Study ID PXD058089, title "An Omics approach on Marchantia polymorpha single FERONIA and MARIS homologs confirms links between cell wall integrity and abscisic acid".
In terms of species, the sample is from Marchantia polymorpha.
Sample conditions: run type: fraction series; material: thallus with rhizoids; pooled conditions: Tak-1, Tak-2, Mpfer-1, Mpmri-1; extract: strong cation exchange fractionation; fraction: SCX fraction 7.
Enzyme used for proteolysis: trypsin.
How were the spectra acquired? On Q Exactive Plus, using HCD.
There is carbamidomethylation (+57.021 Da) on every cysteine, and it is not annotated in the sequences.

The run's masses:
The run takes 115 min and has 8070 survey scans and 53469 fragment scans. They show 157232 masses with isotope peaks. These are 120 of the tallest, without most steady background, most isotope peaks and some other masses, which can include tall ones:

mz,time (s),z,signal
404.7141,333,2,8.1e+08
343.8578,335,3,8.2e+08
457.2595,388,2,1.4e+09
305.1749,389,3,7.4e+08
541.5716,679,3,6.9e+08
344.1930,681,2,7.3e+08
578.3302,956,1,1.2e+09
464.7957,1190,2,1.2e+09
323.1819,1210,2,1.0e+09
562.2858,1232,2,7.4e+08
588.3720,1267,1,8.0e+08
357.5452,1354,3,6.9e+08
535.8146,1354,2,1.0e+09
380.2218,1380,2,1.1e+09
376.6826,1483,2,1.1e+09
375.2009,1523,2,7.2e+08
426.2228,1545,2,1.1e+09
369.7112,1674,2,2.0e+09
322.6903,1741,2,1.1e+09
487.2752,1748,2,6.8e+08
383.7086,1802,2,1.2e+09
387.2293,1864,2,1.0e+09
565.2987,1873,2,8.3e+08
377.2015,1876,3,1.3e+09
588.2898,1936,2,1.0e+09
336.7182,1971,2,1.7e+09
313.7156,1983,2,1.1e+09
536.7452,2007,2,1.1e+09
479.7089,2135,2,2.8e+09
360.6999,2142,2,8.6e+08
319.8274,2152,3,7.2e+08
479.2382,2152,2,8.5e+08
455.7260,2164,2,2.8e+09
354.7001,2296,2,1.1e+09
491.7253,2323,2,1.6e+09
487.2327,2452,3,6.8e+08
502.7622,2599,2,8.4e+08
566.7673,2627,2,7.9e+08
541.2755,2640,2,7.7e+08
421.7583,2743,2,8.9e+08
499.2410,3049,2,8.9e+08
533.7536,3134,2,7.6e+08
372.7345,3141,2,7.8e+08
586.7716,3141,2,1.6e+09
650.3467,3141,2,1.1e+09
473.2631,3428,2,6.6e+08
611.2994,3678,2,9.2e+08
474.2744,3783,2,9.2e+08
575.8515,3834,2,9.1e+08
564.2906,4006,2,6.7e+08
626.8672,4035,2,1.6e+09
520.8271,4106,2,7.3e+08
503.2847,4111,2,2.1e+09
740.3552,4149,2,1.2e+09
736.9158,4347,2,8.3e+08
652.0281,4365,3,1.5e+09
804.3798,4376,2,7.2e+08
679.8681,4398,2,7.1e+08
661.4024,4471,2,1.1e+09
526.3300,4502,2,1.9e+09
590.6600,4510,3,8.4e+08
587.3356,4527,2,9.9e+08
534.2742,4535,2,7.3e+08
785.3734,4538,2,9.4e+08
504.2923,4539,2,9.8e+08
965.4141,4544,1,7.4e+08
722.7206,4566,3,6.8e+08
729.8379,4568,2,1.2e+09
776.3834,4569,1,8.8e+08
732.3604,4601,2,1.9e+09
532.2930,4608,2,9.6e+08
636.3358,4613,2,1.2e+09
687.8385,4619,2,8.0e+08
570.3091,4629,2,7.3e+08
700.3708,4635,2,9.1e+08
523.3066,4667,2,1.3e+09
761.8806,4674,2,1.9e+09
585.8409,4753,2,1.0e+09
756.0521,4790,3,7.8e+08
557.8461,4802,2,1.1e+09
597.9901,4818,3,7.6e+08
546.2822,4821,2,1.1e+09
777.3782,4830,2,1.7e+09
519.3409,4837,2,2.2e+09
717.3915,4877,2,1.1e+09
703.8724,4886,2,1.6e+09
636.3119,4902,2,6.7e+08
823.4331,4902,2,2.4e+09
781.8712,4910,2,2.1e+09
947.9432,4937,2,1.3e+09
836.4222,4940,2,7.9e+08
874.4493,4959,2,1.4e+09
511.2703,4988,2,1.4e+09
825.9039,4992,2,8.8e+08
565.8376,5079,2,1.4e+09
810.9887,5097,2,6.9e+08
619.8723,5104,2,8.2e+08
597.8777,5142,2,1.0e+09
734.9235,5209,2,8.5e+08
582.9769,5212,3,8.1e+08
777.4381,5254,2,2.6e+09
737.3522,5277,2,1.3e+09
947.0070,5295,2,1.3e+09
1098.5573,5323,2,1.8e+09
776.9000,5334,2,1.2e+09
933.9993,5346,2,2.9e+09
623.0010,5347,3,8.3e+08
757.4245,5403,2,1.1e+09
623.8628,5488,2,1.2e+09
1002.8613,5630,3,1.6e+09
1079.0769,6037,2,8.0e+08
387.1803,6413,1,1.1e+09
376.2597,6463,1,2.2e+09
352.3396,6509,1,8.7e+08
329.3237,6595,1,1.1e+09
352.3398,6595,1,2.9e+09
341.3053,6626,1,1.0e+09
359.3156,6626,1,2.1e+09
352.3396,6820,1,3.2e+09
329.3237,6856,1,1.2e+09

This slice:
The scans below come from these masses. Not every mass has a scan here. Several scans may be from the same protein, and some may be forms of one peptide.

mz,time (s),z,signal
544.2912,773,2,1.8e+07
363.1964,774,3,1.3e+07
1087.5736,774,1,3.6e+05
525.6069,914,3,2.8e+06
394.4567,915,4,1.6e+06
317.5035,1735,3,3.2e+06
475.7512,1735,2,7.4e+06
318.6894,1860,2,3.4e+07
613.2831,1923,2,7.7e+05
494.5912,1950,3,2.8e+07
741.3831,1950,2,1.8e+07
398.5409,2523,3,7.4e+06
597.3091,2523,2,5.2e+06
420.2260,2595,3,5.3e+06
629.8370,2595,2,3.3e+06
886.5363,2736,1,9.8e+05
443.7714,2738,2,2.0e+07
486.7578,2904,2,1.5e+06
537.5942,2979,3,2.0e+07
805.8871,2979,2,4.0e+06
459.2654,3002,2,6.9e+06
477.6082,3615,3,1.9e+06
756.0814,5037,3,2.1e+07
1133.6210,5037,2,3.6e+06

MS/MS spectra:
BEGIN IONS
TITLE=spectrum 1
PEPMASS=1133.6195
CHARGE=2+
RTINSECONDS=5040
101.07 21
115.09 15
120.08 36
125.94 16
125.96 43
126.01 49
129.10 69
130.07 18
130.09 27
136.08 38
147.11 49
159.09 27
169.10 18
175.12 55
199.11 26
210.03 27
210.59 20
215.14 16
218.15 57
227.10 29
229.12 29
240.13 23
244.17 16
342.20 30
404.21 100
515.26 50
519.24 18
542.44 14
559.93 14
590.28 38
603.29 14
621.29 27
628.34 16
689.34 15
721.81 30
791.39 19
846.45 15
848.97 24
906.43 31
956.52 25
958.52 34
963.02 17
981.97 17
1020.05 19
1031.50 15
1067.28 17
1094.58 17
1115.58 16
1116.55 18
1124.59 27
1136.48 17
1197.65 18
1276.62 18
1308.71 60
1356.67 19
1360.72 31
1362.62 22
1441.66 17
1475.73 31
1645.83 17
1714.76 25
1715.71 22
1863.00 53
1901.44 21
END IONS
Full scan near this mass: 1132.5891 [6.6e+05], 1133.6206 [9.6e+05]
Labelled peaks:
y1-18	129.10
y1-17	130.09
y1	147.11
y2	218.15
b2	229.12
b3	342.20
y4	404.21
y5	519.24
y6	590.28
y7	689.34
y17^2+	848.97
y10	958.52
y19^2+	963.02
prec-18^2+	1124.59
b12	1308.71
b18	1863.00
Best candidate: VELVESAVRPLDLGVVADGEAK
Reliability: 90%

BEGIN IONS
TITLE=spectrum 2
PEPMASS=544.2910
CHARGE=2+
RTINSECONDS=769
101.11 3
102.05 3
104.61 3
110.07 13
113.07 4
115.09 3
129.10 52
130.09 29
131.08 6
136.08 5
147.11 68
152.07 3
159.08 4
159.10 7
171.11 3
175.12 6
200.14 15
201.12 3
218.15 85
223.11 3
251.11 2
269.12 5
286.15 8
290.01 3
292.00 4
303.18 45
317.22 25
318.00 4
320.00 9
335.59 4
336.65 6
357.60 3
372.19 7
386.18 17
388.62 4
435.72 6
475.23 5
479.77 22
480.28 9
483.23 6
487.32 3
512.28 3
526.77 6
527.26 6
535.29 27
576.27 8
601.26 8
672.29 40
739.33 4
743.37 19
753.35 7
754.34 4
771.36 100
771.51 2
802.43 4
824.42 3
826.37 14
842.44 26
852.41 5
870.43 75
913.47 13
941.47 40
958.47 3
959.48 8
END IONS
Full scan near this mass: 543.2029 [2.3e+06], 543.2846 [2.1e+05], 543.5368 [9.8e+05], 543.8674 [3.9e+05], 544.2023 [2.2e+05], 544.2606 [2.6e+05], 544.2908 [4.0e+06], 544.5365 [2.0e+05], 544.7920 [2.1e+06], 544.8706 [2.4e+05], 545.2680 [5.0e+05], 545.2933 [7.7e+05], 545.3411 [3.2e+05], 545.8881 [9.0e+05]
Labelled peaks:
imm(K)	101.11
a1	102.05
y1-18	129.10
y1-17	130.09
y1	147.11
internal AV	171.11
y2-18	200.14
y2-17	201.12
y2	218.15
b2-17	269.12
b2	286.15
y3	317.22
b6^2+	336.65
b7^2+	386.18
b8^2+	435.72
y9^2+	479.77
y5	487.32
prec-18^2+	535.29
b5	601.26
b6	672.29
a7	743.37
b7-18	753.35
b7-17	754.34
b7	771.36
y8	802.43
a8	842.44
b8-18	852.41
b8	870.43
a9	913.47
b9	941.47
Best candidate: ERGEEAVVAK
Reliability: 99%

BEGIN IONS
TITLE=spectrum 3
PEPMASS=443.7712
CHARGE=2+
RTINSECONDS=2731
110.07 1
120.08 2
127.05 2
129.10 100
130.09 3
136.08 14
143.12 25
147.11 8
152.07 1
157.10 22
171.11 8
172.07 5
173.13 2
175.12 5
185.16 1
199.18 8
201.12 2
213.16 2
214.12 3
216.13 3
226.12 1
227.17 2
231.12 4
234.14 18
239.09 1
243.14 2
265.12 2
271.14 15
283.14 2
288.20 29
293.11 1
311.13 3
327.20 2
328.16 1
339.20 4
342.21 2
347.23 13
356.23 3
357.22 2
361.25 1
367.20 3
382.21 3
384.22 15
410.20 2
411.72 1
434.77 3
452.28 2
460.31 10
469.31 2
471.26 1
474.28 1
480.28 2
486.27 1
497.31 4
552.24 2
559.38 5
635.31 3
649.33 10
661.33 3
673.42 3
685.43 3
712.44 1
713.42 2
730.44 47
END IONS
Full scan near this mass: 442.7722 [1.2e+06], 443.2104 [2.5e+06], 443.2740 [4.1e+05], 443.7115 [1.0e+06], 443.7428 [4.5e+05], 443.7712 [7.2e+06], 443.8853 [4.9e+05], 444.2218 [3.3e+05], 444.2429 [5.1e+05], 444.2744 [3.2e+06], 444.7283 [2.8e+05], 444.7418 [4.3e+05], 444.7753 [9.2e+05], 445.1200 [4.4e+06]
Labelled peaks:
a2	129.10
y1-17	130.09
y1	147.11
b2	157.10
internal GN	172.07
internal IS-28	173.13
internal VL-28	185.16
internal LI-28	199.18
internal IS	201.12
internal VL	213.16
b3	214.12
y2-18	216.13
internal LI	227.17
y2	234.14
internal VGN	271.14
b4-17	311.13
internal NVL	327.20
b4	328.16
y3	347.23
internal GNVL	384.22
b5-17	410.20
prec-18^2+	434.77
y4	460.31
y5	559.38
y6	673.42
y7-18	712.44
y7-17	713.42
y7	730.44
Best candidate: GVGNVLISK
Reliability: 99%

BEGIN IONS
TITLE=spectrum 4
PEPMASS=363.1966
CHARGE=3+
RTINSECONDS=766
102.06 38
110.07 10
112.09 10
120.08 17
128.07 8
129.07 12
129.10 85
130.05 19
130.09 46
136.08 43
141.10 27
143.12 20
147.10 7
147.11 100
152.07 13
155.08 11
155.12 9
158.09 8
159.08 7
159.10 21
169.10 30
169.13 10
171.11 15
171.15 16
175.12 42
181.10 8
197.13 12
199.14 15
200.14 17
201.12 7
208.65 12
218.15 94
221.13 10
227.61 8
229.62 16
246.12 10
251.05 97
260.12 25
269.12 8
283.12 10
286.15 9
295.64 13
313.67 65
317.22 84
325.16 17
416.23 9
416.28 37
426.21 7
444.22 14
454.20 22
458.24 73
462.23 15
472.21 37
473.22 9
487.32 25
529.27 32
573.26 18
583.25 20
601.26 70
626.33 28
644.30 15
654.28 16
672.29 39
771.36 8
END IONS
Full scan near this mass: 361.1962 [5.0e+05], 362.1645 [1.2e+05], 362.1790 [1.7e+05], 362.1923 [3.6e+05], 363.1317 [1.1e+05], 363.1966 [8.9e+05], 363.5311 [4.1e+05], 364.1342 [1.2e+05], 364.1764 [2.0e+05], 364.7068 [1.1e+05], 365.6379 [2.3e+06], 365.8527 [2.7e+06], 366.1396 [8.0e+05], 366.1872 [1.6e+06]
The same neutral mass as scan 2, in a different charge state and at about the same time. The peaks in common include scan 2's b2, b5, b6, b7, y1, y2, y3 and y5.
Labelled peaks:
a1	102.06
imm(R-17)	112.09
y1-18	129.10
y1-17	130.09
internal AV-28	143.12
y1	147.11
internal AV	171.11
internal VV-28	171.15
internal VV	199.14
y2-18	200.14
y2-17	201.12
y4^2+	208.65
y2	218.15
b4-18^2+	227.61
b2-17	269.12
b2	286.15
y3	317.22
b3-18	325.16
y4	416.28
a4	444.22
b4-18	454.20
b9-18^2+	462.23
b4	472.21
y5	487.32
a5	573.26
b5-18	583.25
b5	601.26
a6	644.30
b6-18	654.28
b6	672.29
b7	771.36
Best candidate: ERGEEAVVAK
Reliability: 99%

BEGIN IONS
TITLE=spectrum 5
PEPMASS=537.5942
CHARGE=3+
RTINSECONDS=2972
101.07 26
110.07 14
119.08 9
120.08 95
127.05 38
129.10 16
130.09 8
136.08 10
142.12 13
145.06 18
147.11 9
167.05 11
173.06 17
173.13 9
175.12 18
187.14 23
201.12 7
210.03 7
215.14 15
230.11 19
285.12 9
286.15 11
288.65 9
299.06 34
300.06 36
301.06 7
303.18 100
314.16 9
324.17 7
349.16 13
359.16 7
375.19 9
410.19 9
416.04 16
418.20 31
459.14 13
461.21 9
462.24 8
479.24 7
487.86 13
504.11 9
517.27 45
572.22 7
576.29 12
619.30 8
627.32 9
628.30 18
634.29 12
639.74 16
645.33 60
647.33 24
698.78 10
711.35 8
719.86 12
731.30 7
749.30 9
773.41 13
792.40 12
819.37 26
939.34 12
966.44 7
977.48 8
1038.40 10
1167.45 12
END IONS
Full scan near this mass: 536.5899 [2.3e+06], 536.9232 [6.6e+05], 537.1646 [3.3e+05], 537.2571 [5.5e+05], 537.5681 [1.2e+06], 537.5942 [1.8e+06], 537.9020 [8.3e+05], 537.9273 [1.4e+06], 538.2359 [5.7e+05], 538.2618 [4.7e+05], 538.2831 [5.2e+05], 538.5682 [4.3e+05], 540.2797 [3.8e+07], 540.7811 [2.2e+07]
Labelled peaks:
imm(Q)	101.07
imm(H)	110.07
imm(F)	120.08
a2	145.06
b2	173.06
y1	175.12
y2-17	286.15
y2	303.18
y5-18^2+	314.16
internal PNH	349.16
b8^2+	410.19
y3	418.20
internal NAFQ	461.21
internal PNHL	462.24
y4	517.27
internal PNHLN	576.29
y5-18	627.32
y5-17	628.30
b6	634.29
y5	645.33
internal PNHLNA	647.33
y12-17^2+	711.35
y12^2+	719.86
y6	792.40
b8	819.37
b9	966.44
y8	977.48
Best candidate: GDPNHLNAFQVDQR
Reliability: 99%

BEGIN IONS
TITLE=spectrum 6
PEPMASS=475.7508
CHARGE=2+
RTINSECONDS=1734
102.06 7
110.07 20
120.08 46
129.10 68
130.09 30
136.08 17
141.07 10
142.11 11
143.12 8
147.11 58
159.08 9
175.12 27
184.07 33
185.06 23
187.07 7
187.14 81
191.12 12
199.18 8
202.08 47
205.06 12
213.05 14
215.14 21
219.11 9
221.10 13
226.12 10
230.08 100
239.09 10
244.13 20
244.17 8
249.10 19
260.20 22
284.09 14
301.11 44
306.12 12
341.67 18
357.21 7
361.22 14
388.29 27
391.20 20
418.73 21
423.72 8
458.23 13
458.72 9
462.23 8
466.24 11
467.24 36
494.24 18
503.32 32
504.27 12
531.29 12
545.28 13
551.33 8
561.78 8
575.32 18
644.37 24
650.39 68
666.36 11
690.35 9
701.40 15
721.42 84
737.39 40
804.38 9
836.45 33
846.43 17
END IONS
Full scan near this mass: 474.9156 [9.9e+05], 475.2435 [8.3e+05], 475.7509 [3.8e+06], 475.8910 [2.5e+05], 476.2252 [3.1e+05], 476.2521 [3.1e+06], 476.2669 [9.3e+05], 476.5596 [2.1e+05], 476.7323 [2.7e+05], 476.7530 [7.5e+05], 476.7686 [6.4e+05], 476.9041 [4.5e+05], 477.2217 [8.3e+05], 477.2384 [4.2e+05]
Labelled peaks:
imm(F)	120.08
y1-18	129.10
y1-17	130.09
y1	147.11
internal DA-28	159.08
internal DA	187.07
internal AF-28	191.12
a2	202.08
b2-17	213.05
internal AF	219.11
b2	230.08
internal DK	244.13
y2	260.20
b3-17	284.09
b3	301.11
internal DKI	357.21
y6^2+	361.22
y3	388.29
y7^2+	418.73
internal AFDK	462.23
prec-17^2+	467.24
y4	503.32
y5	650.39
y6	721.42
b7	804.38
y7	836.45
Best candidate: NDAFDKIK
Reliability: 99%

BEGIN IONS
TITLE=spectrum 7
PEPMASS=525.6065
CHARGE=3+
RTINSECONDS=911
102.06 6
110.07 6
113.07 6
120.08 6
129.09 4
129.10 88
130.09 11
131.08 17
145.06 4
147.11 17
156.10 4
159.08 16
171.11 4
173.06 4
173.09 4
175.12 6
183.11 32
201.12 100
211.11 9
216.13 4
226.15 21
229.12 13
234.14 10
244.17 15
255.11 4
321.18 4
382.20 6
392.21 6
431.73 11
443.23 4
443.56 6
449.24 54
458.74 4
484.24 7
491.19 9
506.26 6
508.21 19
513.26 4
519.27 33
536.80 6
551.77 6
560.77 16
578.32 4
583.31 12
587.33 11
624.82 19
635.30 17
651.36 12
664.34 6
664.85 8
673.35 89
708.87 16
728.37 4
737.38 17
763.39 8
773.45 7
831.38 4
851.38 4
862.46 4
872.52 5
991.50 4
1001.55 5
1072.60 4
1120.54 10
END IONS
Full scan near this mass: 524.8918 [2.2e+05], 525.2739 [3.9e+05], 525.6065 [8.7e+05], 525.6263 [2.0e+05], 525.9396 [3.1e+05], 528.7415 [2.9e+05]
Labelled peaks:
a1	102.06
y1-18	129.10
y1-17	130.09
internal AS-28	131.08
y1	147.11
internal AS	159.08
a2	201.12
b2-18	211.11
y2-18	216.13
internal PK	226.15
b2	229.12
y2	234.14
y3	321.18
y7^2+	382.20
y4	392.21
y8^2+	431.73
y12^3+	449.24
internal PKEE	484.24
y5	506.26
prec-18^3+	519.27
y10-18^2+	551.77
y10^2+	560.77
b5	583.31
y11^2+	624.82
y6	635.30
y12-18^2+	664.34
y12-18^2+ isotope	664.85
y12^2+	673.35
y7	763.39
y8	862.46
y9	991.50
y10	1120.54
Best candidate: EVPKEEVKENASSK with an M+1 precursor
Reliability: 99%

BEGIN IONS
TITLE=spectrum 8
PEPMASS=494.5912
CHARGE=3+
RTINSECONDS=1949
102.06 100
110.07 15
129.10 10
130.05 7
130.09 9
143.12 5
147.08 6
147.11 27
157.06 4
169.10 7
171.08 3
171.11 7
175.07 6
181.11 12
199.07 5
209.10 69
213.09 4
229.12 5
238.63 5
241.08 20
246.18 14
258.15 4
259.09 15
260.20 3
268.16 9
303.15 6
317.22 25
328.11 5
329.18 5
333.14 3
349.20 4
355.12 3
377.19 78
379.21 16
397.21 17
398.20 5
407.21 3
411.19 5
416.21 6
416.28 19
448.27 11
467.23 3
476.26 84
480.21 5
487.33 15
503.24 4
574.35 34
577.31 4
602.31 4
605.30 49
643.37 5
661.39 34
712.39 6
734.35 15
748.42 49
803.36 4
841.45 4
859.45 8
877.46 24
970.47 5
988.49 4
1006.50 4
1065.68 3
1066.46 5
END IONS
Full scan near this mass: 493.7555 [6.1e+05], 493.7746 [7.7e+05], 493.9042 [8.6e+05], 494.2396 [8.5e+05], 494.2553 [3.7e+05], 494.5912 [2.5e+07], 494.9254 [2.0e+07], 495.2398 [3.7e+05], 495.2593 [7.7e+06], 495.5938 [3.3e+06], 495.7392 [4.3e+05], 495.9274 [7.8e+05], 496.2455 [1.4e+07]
Labelled peaks:
imm(E)	102.06
imm(H)	110.07
y1-18	129.10
y1-17	130.09
internal AV-28	143.12
internal SS-28	147.08
y1	147.11
internal SS-18	157.06
internal AP	169.10
internal AV	171.11
internal SS	175.07
a2	181.11
b2	209.10
internal VE	229.12
b5^2+	238.63
internal EE-18	241.08
y2	246.18
internal SAV	258.15
internal EE	259.09
internal PAV	268.16
b6^2+	303.15
y3	317.22
internal SAVA	329.18
internal SSSA	333.14
a4	349.20
b4	377.19
internal PAVE	397.21
b8^2+	411.19
y4	416.28
a5	448.27
b5	476.26
y5	487.33
y6	574.35
a6	577.31
b6	605.30
y7-18	643.37
y7	661.39
b7	734.35
y8	748.42
b8-18	803.36
y9-18	859.45
y9	877.46
y10-18	988.49
y10	1006.50
Best candidate: HAPAVEESSSAVAVK
Reliability: 99%

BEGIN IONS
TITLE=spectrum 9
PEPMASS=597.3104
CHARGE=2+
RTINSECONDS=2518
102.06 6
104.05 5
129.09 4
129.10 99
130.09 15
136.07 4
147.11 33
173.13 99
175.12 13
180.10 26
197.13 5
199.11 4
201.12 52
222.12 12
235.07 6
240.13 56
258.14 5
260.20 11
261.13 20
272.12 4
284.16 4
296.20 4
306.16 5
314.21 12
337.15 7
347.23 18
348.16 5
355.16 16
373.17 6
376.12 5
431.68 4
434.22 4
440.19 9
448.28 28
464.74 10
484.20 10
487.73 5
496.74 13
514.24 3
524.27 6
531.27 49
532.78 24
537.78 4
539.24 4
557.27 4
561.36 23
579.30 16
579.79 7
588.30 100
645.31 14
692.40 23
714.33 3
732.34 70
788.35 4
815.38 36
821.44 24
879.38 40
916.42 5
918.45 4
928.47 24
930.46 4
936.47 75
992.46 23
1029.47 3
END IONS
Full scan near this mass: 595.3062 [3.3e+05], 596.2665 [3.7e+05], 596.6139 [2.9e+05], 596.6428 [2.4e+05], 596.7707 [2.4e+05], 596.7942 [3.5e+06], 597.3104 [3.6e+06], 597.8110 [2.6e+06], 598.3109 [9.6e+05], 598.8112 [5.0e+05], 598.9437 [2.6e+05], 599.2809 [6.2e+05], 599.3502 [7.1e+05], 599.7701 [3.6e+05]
Labelled peaks:
a1	102.06
imm(M)	104.05
y1-18	129.10
y1-17	130.09
y1	147.11
b2-18	240.13
b2	258.14
y2	260.20
y3	347.23
b3-18	355.16
b3	373.17
internal DEM	376.12
y4	448.28
b4-18	484.20
y9-17^2+	524.27
y9^2+	532.78
y5	561.36
prec-18^2+	588.30
y6	692.40
y7	821.44
y8	936.47
Best candidate: EKDEMLTSLK
Reliability: 99%
Likely interfering peptide: SIIM(+15.99)SNPQMR, charge 2, m/z 596.79; its peaks: y1 175.12, b2 201.12, y2 306.16, b3 314.21, y3 434.22, y4 531.27, y5 645.31, y6 732.34, y7 879.38, y8 992.46

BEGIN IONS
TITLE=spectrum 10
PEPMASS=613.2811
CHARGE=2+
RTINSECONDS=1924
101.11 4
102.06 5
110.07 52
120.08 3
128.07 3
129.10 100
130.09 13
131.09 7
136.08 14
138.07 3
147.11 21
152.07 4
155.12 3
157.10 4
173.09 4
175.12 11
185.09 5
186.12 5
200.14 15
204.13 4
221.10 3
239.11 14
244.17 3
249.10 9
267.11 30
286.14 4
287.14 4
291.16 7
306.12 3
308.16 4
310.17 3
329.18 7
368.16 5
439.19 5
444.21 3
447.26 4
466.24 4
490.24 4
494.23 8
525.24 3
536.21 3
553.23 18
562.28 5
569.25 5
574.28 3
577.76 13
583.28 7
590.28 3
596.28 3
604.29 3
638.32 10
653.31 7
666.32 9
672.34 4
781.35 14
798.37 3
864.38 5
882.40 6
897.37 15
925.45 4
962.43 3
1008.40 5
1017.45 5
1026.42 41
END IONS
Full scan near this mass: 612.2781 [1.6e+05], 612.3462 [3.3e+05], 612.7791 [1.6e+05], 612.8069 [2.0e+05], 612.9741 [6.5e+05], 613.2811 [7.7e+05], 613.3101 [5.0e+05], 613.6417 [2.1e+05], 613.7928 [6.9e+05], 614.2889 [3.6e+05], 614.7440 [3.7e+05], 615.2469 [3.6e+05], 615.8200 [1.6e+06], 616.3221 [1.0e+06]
Labelled peaks:
imm(K)	101.11
imm(E)	102.06
imm(Y)	136.08
y1	175.12
b2	200.14
y2-17	287.14
b3	329.18
b4	444.21
y3	490.24
y8-17^2+	569.25
y8^2+	577.76
y4	653.31
y6	897.37
y7-18	1008.40
y7	1026.42
Best candidate: AKEDEYWER
Reliability: 90%

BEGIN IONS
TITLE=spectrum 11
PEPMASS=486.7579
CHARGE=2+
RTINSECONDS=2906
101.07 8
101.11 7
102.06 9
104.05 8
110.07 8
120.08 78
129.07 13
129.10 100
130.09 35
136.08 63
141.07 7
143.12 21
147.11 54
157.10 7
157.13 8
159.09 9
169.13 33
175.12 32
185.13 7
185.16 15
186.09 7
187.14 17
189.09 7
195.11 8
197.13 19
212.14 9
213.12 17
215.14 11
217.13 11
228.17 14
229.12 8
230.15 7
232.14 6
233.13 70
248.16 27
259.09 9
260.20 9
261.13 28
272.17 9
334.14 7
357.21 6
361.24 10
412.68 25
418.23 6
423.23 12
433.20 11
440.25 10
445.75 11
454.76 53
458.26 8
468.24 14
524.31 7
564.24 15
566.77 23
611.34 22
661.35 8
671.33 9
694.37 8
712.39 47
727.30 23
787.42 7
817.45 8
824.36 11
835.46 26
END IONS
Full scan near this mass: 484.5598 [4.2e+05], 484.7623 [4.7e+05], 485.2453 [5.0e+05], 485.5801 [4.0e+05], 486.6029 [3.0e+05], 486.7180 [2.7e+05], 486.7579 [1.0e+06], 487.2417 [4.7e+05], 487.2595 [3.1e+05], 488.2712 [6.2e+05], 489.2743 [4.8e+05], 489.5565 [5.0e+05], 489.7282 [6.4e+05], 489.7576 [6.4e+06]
Labelled peaks:
imm(K)	101.11
imm(M)	104.05
y1-18	129.10
y1-17	130.09
imm(Y)	136.08
y1	147.11
b2-64	197.13
y2-18	230.15
a2	233.13
y2	248.16
b2	261.13
y3	361.24
prec-64^2+	454.76
y4	524.31
y5	611.34
b6-64	661.35
y6-18	694.37
y6	712.39
Best candidate: M(+15.99)LTSYLTK
Reliability: 99%

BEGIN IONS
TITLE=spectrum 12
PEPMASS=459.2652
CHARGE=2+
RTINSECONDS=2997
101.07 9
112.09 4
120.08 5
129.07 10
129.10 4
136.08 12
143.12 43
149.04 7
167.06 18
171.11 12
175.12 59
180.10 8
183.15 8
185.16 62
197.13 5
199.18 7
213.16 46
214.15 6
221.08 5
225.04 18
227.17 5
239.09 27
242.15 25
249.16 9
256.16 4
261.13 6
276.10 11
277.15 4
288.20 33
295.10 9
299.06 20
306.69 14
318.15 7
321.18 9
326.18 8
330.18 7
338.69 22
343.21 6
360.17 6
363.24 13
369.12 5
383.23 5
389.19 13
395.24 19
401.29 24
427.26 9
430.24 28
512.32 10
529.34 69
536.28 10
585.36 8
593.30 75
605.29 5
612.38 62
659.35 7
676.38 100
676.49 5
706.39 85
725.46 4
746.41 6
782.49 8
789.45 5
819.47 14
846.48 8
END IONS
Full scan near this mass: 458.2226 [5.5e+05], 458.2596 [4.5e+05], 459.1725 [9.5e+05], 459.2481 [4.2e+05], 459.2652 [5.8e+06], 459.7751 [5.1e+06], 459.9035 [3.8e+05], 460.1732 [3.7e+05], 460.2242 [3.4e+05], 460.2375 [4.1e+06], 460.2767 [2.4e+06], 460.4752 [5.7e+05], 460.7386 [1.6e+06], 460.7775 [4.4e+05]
Labelled peaks:
a2	101.07
imm(R-17)	112.09
b2	129.07
y1	175.12
a3	214.15
b3	242.15
y2	288.20
y5-64^2+	306.69
internal GIM(+15.99)	318.15
y5-17^2+	330.18
y5^2+	338.69
y6-64^2+	363.24
b4	389.19
y6^2+	395.24
y3	401.29
prec-64^2+	427.26
y4-17	512.32
y4	529.34
y5-64	612.38
y5-17	659.35
y5	676.38
y6-64	725.46
y7-64	782.49
y7	846.48
Best candidate: AGIM(+15.99)QIIR
Reliability: 99%

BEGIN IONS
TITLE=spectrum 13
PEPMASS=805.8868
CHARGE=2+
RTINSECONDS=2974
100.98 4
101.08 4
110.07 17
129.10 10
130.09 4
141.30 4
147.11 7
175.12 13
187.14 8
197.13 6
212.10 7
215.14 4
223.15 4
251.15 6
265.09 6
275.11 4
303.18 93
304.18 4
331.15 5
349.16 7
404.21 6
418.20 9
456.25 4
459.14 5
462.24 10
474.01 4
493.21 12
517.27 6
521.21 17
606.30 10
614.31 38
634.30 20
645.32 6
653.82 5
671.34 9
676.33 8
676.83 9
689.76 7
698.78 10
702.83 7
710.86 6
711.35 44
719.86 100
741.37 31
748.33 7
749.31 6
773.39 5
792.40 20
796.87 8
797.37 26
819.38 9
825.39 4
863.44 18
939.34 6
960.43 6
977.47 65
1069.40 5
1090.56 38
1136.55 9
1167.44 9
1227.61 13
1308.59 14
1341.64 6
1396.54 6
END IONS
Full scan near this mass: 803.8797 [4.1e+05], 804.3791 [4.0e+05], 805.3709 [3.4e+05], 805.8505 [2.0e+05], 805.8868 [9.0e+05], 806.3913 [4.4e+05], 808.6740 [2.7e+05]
Same neutral mass as scan 5, in a different charge state and at about the same time. Recurring here: that scan's y1, y2, y3, y4, y5, y6, y8 and y12^2+.
Labelled peaks:
imm(H)	110.07
y1	175.12
internal PN	212.10
internal HL-28	223.15
internal HL	251.15
y2	303.18
internal PNH	349.16
y3	418.20
internal PNHL	462.24
a5	493.21
y4	517.27
b5	521.21
a6	606.30
y10^2+	614.31
b6	634.30
y5	645.32
y11^2+	671.34
y12-18^2+	710.86
y12-17^2+	711.35
y12^2+	719.86
b7	748.33
y6	792.40
prec-18^2+	796.87
prec-17^2+	797.37
b8	819.38
y7	863.44
y8	977.47
y9	1090.56
y10	1227.61
b12	1308.59
y11	1341.64
Best candidate: GDPNHLNAFQVDQR
Reliability: 99%

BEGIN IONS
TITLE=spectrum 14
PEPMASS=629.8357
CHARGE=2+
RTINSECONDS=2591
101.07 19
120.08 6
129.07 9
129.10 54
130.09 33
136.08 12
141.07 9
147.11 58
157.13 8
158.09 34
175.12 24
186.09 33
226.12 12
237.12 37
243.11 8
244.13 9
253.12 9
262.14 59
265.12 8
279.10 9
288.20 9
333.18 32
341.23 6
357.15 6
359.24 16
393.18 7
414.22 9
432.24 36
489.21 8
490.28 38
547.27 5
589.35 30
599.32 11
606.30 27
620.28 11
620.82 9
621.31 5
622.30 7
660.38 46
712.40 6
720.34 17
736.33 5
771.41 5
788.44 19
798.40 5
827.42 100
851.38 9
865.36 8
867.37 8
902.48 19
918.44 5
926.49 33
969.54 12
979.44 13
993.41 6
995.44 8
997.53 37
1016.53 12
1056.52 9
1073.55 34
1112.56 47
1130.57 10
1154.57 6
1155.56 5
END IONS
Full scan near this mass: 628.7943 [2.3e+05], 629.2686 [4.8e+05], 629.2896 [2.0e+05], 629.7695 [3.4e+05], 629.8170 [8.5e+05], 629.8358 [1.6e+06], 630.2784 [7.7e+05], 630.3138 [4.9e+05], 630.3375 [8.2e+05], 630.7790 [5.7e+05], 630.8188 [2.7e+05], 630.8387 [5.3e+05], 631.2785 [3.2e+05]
Labelled peaks:
y1-18	129.10
y1-17	130.09
y1	147.11
a2	157.13
y2-18	244.13
y2	262.14
y3	333.18
b3	341.23
b7^2+	414.22
y4	432.24
y5	547.27
prec-18^2+	620.82
b6	712.40
b7	827.42
y8	918.44
b8	926.49
a9	969.54
b9	997.53
y9-18	1056.52
b10	1112.56
Best candidate: ALREELDVADK
Reliability: 99%
Likely interfering peptide: NAGNNQAVMALR, charge 2, m/z 629.82; its peaks: y1 175.12, b2 186.09, b3 243.11, y2 288.20, b4 357.15, y3 359.24, y4 490.28, y5 589.35, y6 660.38, y7 788.44, y8 902.48, y9 1016.53, y10 1073.55

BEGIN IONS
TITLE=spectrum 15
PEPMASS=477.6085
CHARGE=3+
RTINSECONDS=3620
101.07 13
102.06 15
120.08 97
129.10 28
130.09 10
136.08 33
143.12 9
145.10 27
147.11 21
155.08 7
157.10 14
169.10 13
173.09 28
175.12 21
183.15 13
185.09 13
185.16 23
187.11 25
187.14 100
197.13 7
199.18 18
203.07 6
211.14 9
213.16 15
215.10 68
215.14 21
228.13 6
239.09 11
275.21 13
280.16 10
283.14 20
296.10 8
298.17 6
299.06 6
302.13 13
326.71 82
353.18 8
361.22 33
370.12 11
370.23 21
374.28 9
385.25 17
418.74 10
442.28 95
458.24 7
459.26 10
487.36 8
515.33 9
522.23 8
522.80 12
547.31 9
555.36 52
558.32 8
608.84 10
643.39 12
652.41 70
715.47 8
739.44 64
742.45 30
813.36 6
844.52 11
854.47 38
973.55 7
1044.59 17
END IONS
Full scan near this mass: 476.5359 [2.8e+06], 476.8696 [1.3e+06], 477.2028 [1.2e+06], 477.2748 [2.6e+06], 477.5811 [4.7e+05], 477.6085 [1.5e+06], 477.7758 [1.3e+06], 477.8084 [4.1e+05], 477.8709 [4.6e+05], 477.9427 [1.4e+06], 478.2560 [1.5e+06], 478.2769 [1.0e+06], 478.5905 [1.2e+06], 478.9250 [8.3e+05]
Labelled peaks:
imm(E)	102.06
y1-18	129.10
y1-17	130.09
y1	147.11
a2	187.14
b2-18	197.13
b2	215.14
y2	275.21
b3-18	298.17
y3	374.28
y4	487.36
y9^2+	522.80
y10^2+	558.32
y11^2+	608.84
y6	715.47
b8-18	813.36
y7	844.52
y8	973.55
y9	1044.59
Best candidate: TLTAAEEDILVKK
Reliability: 99%

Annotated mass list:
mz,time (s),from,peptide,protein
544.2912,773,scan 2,ERGEEAVVAK,Uncharacterized protein (A0A176W2V6)
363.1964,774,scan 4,ERGEEAVVAK,Uncharacterized protein (A0A176W2V6)
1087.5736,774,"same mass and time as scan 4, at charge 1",ERGEEAVVAK,Uncharacterized protein (A0A176W2V6)
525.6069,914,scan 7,EVPKEEVKENASSK with an M+1 precursor,Uncharacterized protein (A0A176VFQ9)
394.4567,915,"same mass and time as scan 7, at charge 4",EVPKEEVKENASSK with an M+1 precursor,Uncharacterized protein (A0A176VFQ9)
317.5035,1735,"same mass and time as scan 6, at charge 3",NDAFDKIK,Uncharacterized protein (A0A176W2V6)
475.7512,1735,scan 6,NDAFDKIK,Uncharacterized protein (A0A176W2V6)
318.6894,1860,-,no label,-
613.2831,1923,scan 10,AKEDEYWER,Uncharacterized protein (A0A176W2V6)
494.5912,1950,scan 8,HAPAVEESSSAVAVK,Uncharacterized protein (A0A176W2V6)
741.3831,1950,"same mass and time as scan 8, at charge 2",HAPAVEESSSAVAVK,Uncharacterized protein (A0A176W2V6)
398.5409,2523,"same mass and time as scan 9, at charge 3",EKDEMLTSLK,Uncharacterized protein (A0A176W2V6)
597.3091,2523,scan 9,EKDEMLTSLK,Uncharacterized protein (A0A176W2V6)
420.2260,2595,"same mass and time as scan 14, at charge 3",ALREELDVADK,Uncharacterized protein (A0A176W2V6)
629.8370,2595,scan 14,ALREELDVADK,Uncharacterized protein (A0A176W2V6)
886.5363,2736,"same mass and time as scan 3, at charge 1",GVGNVLISK,Uncharacterized protein (A0A176W2V6)
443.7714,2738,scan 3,GVGNVLISK,Uncharacterized protein (A0A176W2V6)
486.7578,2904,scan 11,M(+15.99)LTSYLTK,Uncharacterized protein (A0A176VFQ9)
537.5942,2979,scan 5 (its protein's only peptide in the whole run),GDPNHLNAFQVDQR,"DNA-directed RNA polymerases I, II, and III subunit RPABC3 (A0A2R6WCZ2) (rests on one peptide)"
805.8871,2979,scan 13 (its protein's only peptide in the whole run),GDPNHLNAFQVDQR,"DNA-directed RNA polymerases I, II, and III subunit RPABC3 (A0A2R6WCZ2) (rests on one peptide)"
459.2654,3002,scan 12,AGIM(+15.99)QIIR,Uncharacterized protein (A0A176W2V6)
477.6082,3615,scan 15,TLTAAEEDILVKK,Uncharacterized protein (A0A176VFQ9)
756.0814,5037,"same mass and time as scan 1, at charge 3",VELVESAVRPLDLGVVADGEAK,Uncharacterized protein (A0A176W2V6)
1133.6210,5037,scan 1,VELVESAVRPLDLGVVADGEAK,Uncharacterized protein (A0A176W2V6)

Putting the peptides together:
- Scans 1, 2, 3, 4, 6, 8, 9, 10, 12 and 14: 9 peptides of Uncharacterized protein (AXG93_2015s1250, A0A176W2V6). These scans cover residues 2-23, 106-116, 196-213, 245-252, 267-275, 334-348, 356-364 and 452-461 of its 545 residues.
- Scans 7, 11 and 15: 3 peptides of Uncharacterized protein (AXG93_2958s1090, A0A176VFQ9). These scans cover residues 123-135, 171-184 and 410-417 of its 562 residues.